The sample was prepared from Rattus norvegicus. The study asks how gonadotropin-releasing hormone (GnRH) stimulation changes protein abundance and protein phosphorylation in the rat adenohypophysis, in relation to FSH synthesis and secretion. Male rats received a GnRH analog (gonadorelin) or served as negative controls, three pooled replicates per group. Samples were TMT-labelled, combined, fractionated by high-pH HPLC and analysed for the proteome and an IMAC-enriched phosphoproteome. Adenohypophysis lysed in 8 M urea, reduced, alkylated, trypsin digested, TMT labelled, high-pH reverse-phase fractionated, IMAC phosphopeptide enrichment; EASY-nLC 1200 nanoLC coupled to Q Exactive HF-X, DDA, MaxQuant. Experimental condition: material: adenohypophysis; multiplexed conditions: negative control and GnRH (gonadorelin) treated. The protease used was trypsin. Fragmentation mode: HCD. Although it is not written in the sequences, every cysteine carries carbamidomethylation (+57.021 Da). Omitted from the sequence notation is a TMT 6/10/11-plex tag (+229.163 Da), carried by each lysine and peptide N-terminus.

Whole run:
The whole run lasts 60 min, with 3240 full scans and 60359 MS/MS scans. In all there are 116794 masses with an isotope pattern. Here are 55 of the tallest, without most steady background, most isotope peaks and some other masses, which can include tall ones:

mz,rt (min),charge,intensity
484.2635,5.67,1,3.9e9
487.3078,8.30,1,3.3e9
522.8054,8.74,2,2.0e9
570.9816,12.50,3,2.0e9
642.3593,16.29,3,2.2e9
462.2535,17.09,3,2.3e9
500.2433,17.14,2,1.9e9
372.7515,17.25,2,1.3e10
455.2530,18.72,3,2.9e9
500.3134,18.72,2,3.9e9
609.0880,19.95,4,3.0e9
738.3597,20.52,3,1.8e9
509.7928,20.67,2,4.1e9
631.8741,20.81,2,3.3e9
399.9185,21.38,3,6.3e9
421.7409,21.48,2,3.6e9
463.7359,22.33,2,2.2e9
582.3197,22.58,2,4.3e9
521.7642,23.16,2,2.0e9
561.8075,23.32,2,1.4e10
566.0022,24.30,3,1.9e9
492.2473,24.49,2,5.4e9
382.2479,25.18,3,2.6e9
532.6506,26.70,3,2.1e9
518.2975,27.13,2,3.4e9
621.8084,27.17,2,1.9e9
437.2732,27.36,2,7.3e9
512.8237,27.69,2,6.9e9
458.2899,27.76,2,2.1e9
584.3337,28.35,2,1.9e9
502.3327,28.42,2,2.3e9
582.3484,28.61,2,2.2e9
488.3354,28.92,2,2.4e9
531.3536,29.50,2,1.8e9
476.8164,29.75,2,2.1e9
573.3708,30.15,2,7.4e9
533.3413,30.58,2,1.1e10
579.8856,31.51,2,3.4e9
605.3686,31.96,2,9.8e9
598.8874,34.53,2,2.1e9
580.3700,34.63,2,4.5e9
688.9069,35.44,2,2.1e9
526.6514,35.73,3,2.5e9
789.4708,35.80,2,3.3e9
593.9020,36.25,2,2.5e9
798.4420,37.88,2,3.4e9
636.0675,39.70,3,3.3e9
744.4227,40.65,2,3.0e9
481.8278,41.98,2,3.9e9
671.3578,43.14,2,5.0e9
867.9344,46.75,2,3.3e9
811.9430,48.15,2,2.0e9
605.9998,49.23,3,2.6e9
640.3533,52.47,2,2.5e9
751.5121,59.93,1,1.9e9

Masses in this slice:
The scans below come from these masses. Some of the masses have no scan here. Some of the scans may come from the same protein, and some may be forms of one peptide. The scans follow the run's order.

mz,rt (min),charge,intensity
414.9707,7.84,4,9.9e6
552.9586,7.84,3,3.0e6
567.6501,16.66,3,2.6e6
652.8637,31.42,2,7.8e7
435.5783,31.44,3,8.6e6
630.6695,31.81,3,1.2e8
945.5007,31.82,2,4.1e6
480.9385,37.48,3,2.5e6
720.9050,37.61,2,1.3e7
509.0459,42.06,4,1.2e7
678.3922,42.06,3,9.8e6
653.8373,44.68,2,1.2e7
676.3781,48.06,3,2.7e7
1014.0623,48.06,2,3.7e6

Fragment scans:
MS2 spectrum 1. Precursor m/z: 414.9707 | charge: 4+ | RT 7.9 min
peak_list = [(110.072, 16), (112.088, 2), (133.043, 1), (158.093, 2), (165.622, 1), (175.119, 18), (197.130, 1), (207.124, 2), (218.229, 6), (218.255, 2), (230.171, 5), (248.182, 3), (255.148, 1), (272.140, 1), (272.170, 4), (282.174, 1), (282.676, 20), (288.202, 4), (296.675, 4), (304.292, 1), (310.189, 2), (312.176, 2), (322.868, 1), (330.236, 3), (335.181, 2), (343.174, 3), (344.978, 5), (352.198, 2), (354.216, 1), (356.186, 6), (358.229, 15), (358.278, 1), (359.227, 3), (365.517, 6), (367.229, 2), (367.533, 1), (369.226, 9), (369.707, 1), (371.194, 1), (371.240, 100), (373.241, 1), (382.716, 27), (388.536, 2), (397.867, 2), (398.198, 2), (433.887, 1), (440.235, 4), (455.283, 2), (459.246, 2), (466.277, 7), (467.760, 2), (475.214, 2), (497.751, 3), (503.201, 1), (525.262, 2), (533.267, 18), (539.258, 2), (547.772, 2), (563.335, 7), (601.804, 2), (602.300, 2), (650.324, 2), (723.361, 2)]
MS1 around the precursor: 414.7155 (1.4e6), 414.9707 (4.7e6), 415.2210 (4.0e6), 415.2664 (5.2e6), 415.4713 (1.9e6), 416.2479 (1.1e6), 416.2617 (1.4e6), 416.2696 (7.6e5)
First choice: QPHADRCPPPPR (confidence 0.99)
From: WAP four-disulfide core domain protein 1 (Wfdc1, O70280)
Labelled peaks: Imm-H (110.072) | Imm-R-NH3 (112.088) | Imm-C(cam) (133.043) | y1-NH3 (158.093) | y1 (175.119) | tag ion (230.171) | y2-NH3 (255.148) | y2 (272.170) | y5++ (282.174) | b3++ (296.675) | b6+++ (312.176) | a1 (330.236) | int ADR (343.174) | y3-NH3 (352.198) | b1 (358.229) | b7+++ (365.517) | y3 (369.226) | b8+++ (397.867) | b8+++ isotope (398.198) | y11+++ (433.887) | y7++ (440.235) | b2 (455.283) | b6-NH3++ (459.246) | y4 (466.277) | b6++ (467.760) | y8++ (497.751) | int ADRC (503.201) | y9++ (533.267) | b7-NH3++ (539.258) | b7++ (547.772) | y5 (563.335) | y10++ (601.804) | y11++ (650.324) | y6 (723.361)

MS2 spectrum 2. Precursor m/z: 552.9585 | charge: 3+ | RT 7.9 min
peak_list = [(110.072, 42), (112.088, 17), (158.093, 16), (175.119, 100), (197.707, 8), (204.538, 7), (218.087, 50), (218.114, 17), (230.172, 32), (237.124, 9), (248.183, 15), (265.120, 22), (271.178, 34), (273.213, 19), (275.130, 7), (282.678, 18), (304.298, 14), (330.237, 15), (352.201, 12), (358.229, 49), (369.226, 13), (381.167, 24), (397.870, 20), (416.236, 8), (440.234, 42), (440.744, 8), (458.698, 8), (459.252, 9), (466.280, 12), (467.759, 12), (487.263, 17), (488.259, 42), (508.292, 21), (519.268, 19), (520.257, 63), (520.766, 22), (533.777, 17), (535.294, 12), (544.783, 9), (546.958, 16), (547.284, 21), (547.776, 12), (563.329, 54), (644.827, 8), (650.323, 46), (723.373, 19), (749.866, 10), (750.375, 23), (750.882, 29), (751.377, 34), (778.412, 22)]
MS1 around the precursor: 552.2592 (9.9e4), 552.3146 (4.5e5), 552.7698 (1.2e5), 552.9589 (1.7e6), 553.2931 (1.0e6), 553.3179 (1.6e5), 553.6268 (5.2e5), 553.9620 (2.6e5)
The same neutral mass as scan 1, in a different charge state and at about the same time. The peaks in common include that scan's b7++, y1, y3, y4, y5, y6, y7++ and y11++.
First choice: QPHADRCPPPPR (confidence 0.99)
From: WAP four-disulfide core domain protein 1 (Wfdc1, O70280)
Labelled peaks: Imm-H (110.072) | Imm-R-NH3 (112.088) | y1-NH3 (158.093) | y1 (175.119) | tag ion (230.172) | a1 (330.237) | y3-NH3 (352.201) | b1 (358.229) | y3 (369.226) | y7++ (440.234) | b6-NH3++ (459.252) | y4 (466.280) | b6++ (467.759) | precursor-H2O+++ (546.958) | precursor-NH3+++ (547.284) | b7++ (547.776) | y5 (563.329) | b9++ (644.827) | y11++ (650.323) | y6 (723.373) | b5 (778.412)

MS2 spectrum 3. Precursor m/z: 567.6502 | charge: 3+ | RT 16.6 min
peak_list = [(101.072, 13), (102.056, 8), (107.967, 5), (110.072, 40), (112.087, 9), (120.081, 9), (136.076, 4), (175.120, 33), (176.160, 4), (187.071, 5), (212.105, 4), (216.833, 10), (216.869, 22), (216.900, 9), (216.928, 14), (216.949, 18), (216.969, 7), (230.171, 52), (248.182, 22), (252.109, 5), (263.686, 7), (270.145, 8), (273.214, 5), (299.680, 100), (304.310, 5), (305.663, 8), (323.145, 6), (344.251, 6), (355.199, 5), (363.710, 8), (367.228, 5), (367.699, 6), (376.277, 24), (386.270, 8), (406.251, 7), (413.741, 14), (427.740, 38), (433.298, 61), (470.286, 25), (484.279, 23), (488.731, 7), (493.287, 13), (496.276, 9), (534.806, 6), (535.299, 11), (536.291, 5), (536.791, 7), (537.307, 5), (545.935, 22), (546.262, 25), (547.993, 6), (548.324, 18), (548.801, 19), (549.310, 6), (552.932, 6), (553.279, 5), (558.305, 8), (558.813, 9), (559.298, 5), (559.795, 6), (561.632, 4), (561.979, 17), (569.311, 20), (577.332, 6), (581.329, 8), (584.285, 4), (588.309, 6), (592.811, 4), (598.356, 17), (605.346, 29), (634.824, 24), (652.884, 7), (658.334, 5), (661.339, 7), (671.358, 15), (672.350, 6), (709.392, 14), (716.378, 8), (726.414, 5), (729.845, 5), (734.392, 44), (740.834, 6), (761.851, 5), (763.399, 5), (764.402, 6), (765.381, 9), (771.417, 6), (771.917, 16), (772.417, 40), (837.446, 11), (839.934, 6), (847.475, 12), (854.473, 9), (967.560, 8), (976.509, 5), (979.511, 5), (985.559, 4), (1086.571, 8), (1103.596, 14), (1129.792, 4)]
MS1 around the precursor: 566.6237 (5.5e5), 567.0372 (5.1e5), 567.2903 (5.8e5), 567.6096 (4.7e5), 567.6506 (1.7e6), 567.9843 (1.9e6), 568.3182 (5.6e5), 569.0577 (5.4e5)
First choice: RPDQQLQ[+0.9840]GDGK (confidence 0.99)
From: SERPINE1 mRNA-binding protein 1 (Serbp1, Q6AXS5)
Labelled peaks: Imm-Q (101.072) | Imm-R-NH3 (112.087) | int Q[+0.9840]G (187.071) | tag ion (230.171) | b3++ (299.680) | b4-NH3++ (355.199) | b4++ (363.710) | y5++ (367.699) | y1 (376.277) | b1 (386.270) | b5++ (427.740) | y2 (433.298) | b6++ (484.279) | y3 (548.324) | b7++ (548.801) | precursor-NH3+++ (561.979) | b3-NH3 (581.329) | y4-NH3 (588.309) | b3 (598.356) | y4 (605.346) | b9++ (634.824) | y10++ (658.334) | b4-NH3 (709.392) | y5-H2O (716.378) | b4 (726.414) | y5 (734.392) | b5-NH3 (837.446) | y6 (847.475) | b5 (854.473) | b6 (967.560) | y8-NH3 (1086.571) | y8 (1103.596)

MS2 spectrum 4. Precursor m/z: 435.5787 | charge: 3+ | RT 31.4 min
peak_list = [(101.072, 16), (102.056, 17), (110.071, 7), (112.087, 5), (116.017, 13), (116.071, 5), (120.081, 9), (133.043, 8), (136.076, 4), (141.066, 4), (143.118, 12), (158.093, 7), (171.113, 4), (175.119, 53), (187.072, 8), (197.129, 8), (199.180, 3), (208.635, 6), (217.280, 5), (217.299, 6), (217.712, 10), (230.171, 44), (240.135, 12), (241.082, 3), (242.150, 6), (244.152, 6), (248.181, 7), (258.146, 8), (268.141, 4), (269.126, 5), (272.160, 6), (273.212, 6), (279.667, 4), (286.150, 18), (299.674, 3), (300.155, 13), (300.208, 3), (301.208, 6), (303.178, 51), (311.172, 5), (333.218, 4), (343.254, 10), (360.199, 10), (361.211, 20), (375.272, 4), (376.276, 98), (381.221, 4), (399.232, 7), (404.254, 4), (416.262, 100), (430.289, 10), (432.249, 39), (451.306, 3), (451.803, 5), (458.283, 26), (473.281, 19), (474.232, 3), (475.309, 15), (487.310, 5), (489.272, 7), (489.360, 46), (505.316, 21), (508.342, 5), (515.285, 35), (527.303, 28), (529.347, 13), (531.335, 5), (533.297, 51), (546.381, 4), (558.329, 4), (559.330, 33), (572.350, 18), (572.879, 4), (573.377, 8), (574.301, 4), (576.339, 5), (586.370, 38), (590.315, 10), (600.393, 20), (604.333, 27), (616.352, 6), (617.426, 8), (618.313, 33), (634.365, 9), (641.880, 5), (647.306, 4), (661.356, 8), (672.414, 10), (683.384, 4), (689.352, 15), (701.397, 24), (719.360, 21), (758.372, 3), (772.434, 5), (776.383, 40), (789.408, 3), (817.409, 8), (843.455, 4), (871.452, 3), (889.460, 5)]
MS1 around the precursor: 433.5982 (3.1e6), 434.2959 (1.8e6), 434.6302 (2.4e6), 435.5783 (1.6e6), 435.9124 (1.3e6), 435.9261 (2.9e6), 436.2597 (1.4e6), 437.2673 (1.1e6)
First choice: SPASM[+15.9949]GIIQR (confidence 0.98)
From: Glycerol-3-phosphate acyltransferase 3 (Gpat3, Q4V8J4)
Labelled peaks: Imm-Q (101.072) | Imm-R-NH3 (112.087) | y1-NH3 (158.093) | y1 (175.119) | y3++ (208.635) | tag ion (230.171) | y2-NH3 (286.150) | y2 (303.178) | y3-NH3 (399.232) | y3 (416.262) | y4 (529.347) | y5 (586.370) | b5 (719.360) | b6-H2O (758.372) | b6 (776.383) | b7-H2O (871.452) | b7 (889.460)

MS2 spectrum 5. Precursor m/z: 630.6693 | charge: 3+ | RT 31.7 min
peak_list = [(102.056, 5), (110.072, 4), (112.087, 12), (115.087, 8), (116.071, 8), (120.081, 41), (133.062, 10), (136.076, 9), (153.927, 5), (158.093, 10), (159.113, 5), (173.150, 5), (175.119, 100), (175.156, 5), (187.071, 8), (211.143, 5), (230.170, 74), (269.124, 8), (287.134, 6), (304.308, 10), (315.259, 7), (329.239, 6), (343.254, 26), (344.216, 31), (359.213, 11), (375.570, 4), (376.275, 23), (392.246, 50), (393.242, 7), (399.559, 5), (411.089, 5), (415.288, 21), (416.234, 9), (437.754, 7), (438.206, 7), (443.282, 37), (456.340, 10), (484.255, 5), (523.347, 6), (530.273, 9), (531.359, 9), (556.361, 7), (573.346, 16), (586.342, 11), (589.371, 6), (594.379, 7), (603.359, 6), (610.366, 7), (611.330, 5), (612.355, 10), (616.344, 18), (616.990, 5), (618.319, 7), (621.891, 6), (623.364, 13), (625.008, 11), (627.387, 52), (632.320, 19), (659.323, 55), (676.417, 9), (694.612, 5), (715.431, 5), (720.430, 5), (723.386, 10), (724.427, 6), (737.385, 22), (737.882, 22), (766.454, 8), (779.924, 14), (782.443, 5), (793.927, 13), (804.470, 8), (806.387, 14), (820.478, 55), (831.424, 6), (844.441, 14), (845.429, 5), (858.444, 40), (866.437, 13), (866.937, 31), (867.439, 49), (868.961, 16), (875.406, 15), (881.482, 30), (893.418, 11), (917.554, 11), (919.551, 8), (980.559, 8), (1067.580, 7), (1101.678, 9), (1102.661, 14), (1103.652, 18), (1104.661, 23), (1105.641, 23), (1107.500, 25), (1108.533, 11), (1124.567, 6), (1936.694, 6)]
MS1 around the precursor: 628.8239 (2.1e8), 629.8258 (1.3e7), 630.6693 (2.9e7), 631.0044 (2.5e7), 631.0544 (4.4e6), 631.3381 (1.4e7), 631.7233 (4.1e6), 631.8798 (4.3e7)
First choice: GEGGEFSVDRPIIER (confidence 0.99)
From: SERPINE1 mRNA-binding protein 1 (Serbp1, Q6AXS5)
Labelled peaks: Imm-E (102.056) | Imm-R-NH3 (112.087) | Imm-F (120.081) | y1-NH3 (158.093) | y1 (175.119) | tag ion (230.170) | y2-NH3 (287.134) | y6++ (392.246) | b2 (416.234) | b4 (530.273) | y5-NH3 (610.366) | y10++ (616.344) | y5 (627.387) | b10++ (632.320) | b5 (659.323) | b12++ (737.385) | y13++ (737.882) | y6-NH3 (766.454) | b13++ (793.927) | b6 (806.387) | b14++ (858.444) | b7-H2O (875.406) | y7-NH3 (881.482) | b7 (893.418) | y8-NH3 (980.559) | y9-NH3 (1067.580) | b9 (1107.500)

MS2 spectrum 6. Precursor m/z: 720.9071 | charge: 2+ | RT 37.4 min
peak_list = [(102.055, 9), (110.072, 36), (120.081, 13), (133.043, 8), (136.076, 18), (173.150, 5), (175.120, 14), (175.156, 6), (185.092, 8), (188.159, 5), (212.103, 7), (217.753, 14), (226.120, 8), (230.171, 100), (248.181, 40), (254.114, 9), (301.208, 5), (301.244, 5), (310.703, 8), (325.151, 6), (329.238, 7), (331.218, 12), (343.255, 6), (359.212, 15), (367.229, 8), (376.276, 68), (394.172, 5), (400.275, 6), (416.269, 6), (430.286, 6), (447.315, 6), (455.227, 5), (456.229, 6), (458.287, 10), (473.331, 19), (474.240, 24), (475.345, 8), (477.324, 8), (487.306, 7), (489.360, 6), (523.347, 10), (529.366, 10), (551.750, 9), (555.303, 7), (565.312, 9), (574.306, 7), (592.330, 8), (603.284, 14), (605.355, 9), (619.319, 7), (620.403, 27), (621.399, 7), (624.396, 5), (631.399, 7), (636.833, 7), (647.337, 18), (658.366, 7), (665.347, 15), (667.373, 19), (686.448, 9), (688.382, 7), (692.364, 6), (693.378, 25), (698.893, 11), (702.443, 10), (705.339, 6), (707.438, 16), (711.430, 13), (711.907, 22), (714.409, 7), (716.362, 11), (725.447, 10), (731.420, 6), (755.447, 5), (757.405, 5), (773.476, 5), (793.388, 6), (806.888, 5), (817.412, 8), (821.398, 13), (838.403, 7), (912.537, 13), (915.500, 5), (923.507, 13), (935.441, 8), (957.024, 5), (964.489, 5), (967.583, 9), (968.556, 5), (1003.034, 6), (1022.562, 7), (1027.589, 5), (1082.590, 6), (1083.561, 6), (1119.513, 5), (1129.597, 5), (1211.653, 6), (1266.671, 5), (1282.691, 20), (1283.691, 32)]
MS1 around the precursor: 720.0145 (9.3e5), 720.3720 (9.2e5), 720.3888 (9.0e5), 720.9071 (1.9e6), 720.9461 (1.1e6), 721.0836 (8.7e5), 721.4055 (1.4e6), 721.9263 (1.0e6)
First choice: EDELTFTK (confidence 0.99)
From: 1-phosphatidylinositol 4,5-bisphosphate phosphodiesterase gamma-1 (Plcg1, P10686)
Labelled peaks: Imm-E (102.055) | Imm-F (120.081) | tag ion (230.171) | a1 (331.218) | b1 (359.212) | y1 (376.276) | b2-H2O (456.229) | b2 (474.240) | y2 (477.324) | b3 (603.284) | y3 (624.396) | y4-H2O (707.438) | precursor-H2O++ (711.907) | b4 (716.362) | y4 (725.447) | b5 (817.412) | b6 (964.489) | y6 (967.583) | y7 (1082.590)

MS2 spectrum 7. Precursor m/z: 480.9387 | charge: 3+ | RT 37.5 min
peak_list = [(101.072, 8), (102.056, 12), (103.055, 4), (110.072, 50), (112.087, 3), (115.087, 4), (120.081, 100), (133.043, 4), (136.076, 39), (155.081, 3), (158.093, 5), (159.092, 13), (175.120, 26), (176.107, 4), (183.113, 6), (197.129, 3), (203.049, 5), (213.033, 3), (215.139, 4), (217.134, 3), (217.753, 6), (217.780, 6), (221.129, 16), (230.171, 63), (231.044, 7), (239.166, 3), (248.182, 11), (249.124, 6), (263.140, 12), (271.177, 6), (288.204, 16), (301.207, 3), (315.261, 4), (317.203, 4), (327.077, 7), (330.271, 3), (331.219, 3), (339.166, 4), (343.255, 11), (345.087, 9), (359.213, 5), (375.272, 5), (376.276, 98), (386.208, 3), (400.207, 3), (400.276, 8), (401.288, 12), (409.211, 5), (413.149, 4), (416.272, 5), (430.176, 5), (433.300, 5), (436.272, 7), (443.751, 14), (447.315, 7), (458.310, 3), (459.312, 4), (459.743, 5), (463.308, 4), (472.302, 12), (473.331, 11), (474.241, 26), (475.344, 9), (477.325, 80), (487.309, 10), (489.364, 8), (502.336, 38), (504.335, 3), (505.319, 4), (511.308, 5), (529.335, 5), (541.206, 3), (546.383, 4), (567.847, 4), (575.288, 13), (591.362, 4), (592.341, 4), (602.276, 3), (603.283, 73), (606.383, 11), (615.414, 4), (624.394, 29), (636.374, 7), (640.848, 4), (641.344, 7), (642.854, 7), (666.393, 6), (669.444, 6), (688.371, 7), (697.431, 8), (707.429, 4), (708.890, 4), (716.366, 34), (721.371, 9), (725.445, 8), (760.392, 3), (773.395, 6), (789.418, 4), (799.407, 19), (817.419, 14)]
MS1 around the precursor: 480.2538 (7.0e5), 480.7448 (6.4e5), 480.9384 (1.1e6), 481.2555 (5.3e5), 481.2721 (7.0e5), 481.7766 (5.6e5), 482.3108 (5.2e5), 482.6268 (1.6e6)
The same neutral mass as scan 6, at another charge and at about the same time. Recurring here: that scan's b2, b3, b4, b5, y1, y2, y3 and y4.
First choice: EDELTFTK (confidence 0.99)
From: 1-phosphatidylinositol 4,5-bisphosphate phosphodiesterase gamma-1 (Plcg1, P10686)
Labelled peaks: Imm-E (102.056) | Imm-F (120.081) | int LT-H2O (197.129) | int LT (215.139) | int TF-CO (221.129) | tag ion (230.171) | y2++ (239.166) | int TF (249.124) | a1 (331.219) | b1 (359.213) | y1 (376.276) | y2-H2O (459.312) | b2 (474.241) | y2 (477.325) | a3 (575.288) | b3 (603.283) | y3-H2O (606.383) | y3 (624.394) | a4 (688.371) | y4-H2O (707.429) | b4 (716.366) | y4 (725.445) | a5 (789.418) | b5-H2O (799.407) | b5 (817.419)

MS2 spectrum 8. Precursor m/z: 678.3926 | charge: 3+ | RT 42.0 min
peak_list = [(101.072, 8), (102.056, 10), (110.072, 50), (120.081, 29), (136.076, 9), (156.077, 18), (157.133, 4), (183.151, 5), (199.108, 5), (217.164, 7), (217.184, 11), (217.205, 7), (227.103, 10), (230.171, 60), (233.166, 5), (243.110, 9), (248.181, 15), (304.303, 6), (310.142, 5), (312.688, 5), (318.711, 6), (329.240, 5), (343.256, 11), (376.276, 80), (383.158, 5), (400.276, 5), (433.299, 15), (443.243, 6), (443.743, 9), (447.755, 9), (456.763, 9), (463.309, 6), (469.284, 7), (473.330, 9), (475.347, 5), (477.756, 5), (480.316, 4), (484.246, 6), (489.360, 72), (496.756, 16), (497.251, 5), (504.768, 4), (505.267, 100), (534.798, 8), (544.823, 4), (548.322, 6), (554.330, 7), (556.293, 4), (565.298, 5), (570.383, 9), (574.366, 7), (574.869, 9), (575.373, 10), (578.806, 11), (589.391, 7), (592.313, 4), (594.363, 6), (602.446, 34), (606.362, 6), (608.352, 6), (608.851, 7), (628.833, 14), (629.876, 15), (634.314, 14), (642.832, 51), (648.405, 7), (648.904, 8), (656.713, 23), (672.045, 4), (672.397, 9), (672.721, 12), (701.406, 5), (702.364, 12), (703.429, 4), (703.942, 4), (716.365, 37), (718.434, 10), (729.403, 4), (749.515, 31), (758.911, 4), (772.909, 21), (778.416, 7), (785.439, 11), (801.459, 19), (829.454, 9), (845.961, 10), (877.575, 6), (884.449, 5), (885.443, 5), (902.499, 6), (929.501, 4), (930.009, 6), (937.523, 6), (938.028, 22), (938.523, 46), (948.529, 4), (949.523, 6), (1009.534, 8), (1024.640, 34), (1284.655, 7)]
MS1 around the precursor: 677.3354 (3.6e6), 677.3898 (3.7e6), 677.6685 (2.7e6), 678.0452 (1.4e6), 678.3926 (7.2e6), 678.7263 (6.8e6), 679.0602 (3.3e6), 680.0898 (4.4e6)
First choice: IHREEDFQFILK (confidence 0.99)
From: HID1 domain containing (Hid1, D4A0C3)
Labelled peaks: Imm-Q (101.072) | Imm-E (102.056) | Imm-H (110.072) | Imm-F (120.081) | tag ion (230.171) | b3++ (318.711) | b1 (343.256) | y1 (376.276) | b5++ (447.755) | b2 (480.316) | y2 (489.360) | b6-NH3++ (496.756) | b6++ (505.267) | b7++ (578.806) | y3 (602.446) | b8-NH3++ (634.314) | b8++ (642.832) | precursor-H2O+++ (672.397) | precursor-NH3+++ (672.721) | b9++ (716.365) | y4 (749.515) | b10++ (772.909) | b11++ (829.454) | y11++ (845.961) | y5 (877.575) | b6 (1009.534) | y6 (1024.640) | b8 (1284.655)

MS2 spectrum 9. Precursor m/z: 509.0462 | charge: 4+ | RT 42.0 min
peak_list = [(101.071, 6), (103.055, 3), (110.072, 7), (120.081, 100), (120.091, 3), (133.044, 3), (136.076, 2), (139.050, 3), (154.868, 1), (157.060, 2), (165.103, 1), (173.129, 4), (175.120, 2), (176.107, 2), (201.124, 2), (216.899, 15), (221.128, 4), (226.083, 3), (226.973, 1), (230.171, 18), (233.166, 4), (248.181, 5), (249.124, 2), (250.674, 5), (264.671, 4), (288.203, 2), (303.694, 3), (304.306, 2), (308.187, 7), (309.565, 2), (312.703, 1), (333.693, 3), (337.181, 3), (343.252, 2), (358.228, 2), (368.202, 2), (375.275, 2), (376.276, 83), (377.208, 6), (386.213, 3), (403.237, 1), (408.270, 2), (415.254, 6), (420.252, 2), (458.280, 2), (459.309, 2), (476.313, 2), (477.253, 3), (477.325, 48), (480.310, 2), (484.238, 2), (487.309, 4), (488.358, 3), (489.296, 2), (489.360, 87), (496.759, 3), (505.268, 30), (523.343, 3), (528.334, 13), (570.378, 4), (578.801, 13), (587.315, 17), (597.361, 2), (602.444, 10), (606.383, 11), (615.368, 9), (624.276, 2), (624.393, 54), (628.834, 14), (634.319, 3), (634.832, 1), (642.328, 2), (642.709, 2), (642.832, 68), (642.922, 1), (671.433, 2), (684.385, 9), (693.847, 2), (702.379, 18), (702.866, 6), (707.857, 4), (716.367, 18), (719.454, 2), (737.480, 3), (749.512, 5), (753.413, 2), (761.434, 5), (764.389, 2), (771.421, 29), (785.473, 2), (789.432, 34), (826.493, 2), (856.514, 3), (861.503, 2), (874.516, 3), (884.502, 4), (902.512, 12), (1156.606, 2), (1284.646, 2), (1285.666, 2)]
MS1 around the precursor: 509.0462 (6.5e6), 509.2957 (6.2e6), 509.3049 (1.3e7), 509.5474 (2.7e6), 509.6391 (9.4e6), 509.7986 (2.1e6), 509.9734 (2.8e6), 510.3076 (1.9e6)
The same neutral mass as scan 8, in a different charge state and at about the same time. The peaks in common include scan 8's b7++, b8, b8++, b9++, y1, y2, y3 and y4.
First choice: IHREEDFQFILK (confidence 0.99)
From: HID1 domain containing (Hid1, D4A0C3)
Labelled peaks: Imm-Q (101.071) | Imm-H (110.072) | Imm-F (120.081) | tag ion (230.171) | b6+++ (337.181) | b1 (343.252) | y1 (376.276) | b2 (480.310) | y2 (489.360) | b6-NH3++ (496.759) | b6++ (505.268) | b7++ (578.801) | y3 (602.444) | b8-NH3++ (634.319) | b8++ (642.832) | b9-NH3++ (707.857) | b9++ (716.367) | y4 (749.512) | b10-NH3++ (764.389) | b7 (1156.606) | b8 (1284.646)
Another precursor seems to contribute: QGLSSSIFTK/3 at m/z 509.31, with b2 (415.254) | y2 (477.325) | b3 (528.334) | b4 (615.368) | y3 (624.393) | y4 (737.480) | b6 (789.432) | b7 (902.512)

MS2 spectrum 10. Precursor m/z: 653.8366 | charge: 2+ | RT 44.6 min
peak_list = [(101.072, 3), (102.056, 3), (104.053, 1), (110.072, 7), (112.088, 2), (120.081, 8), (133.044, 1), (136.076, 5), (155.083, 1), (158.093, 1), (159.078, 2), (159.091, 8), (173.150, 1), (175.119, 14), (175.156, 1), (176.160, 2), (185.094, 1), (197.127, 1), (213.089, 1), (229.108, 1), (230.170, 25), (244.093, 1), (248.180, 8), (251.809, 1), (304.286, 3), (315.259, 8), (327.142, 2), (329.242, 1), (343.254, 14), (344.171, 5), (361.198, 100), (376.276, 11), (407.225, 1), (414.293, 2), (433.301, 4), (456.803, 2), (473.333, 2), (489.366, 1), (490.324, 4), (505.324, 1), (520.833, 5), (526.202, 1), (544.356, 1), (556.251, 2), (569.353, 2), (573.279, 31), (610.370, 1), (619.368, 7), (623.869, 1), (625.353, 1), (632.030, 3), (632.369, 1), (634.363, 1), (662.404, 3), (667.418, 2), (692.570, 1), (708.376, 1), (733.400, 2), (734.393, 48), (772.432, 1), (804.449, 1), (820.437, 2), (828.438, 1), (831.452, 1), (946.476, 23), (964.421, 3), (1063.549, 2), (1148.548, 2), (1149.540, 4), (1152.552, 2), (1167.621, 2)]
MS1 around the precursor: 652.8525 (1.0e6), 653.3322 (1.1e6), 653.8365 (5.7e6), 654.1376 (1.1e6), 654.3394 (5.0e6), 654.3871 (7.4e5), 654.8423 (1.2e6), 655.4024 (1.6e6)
First choice: IFEDPDWR (confidence 0.99)
From: HID1 domain containing (Hid1, D4A0C3)
Labelled peaks: Imm-E (102.056) | Imm-R-NH3 (112.088) | Imm-F (120.081) | y1-NH3 (158.093) | Imm-W (159.091) | y1 (175.119) | int DP-CO (185.094) | int DP (213.089) | tag ion (230.170) | a1 (315.259) | b1 (343.254) | y2-NH3 (344.171) | y2 (361.198) | b2 (490.324) | y4-NH3 (556.251) | y4 (573.279) | b3 (619.368) | b4 (734.393) | b5 (831.452) | b6 (946.476) | y7 (964.421)

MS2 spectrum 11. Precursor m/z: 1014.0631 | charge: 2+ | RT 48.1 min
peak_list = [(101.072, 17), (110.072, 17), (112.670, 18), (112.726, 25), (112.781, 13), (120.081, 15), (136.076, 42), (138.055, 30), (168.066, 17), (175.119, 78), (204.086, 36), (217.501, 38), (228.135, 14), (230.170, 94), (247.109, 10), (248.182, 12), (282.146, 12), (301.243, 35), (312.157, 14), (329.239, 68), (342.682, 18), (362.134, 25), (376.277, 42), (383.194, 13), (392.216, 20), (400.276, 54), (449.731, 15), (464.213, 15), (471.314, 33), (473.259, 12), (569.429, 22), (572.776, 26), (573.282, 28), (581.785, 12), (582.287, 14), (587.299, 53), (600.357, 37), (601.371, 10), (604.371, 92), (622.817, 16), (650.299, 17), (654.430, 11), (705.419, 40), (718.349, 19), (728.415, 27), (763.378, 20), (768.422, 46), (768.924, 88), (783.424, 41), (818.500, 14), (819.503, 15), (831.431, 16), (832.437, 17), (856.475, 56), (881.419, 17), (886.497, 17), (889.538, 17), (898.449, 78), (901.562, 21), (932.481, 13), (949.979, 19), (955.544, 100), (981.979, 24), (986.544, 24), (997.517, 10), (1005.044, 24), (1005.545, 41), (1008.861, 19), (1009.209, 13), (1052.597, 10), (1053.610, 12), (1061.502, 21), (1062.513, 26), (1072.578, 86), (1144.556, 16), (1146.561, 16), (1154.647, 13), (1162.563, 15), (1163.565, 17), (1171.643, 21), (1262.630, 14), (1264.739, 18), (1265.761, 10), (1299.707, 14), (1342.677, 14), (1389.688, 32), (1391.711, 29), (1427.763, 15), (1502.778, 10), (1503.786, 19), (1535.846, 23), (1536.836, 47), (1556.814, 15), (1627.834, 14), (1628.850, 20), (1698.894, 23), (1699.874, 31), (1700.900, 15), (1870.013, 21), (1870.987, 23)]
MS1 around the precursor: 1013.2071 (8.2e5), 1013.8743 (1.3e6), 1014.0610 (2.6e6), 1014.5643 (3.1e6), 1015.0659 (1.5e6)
First choice: VAAEQQVPLVLWSSDR (confidence 0.99)
From: V-type proton ATPase subunit S1 (Atp6ap1, O54715)
Labelled peaks: Imm-Q (101.072) | y1 (175.119) | tag ion (230.170) | a1 (301.243) | b1 (329.239) | b2 (400.276) | y4 (464.213) | b3 (471.314) | b4 (600.357) | y5 (650.299) | b5 (728.415) | y6 (763.378) | b6 (856.475) | b7 (955.544) | precursor-NH3++ (1005.545) | b8 (1052.597) | b8 isotope (1053.610) | y9 (1072.578) | y10 (1171.643) | b10 (1264.739) | y11 (1299.707) | y12 (1427.763) | y13 (1556.814) | y14 (1627.834) | y14 isotope (1628.850) | y15 (1698.894)

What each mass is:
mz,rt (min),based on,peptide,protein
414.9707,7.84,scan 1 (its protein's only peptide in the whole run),QPHADRCPPPPR,Wfdc1 (rests on one peptide)
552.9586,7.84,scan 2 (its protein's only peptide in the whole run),QPHADRCPPPPR,Wfdc1 (rests on one peptide)
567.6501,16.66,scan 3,RPDQQLQ[+0.9840]GDGK,Serbp1
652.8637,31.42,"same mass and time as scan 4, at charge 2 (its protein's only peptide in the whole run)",SPASM[+15.9949]GIIQR,Gpat3 (rests on one peptide)
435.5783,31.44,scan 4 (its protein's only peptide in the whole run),SPASM[+15.9949]GIIQR,Gpat3 (rests on one peptide)
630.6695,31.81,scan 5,GEGGEFSVDRPIIER,Serbp1
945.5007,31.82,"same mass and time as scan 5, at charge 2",GEGGEFSVDRPIIER,Serbp1
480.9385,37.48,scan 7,EDELTFTK,Plcg1
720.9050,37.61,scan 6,EDELTFTK,Plcg1
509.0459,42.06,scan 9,IHREEDFQFILK,Hid1
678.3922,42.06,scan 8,IHREEDFQFILK,Hid1
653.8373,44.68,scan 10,IFEDPDWR,Hid1
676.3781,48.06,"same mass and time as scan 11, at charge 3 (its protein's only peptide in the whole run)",VAAEQQVPLVLWSSDR,Atp6ap1 (rests on one peptide)
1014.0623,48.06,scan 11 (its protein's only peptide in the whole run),VAAEQQVPLVLWSSDR,Atp6ap1 (rests on one peptide)

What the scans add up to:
- Scans 3 and 5: 2 peptides of SERPINE1 mRNA-binding protein 1 (Serbp1, Q6AXS5). These scans cover residues 112-122 and 146-160 of its 407 residues.
- Scans 8, 9 and 10: 2 peptides of HID1 domain containing (Hid1, D4A0C3). These scans cover residues 108-115 and 332-343 of its 788 residues.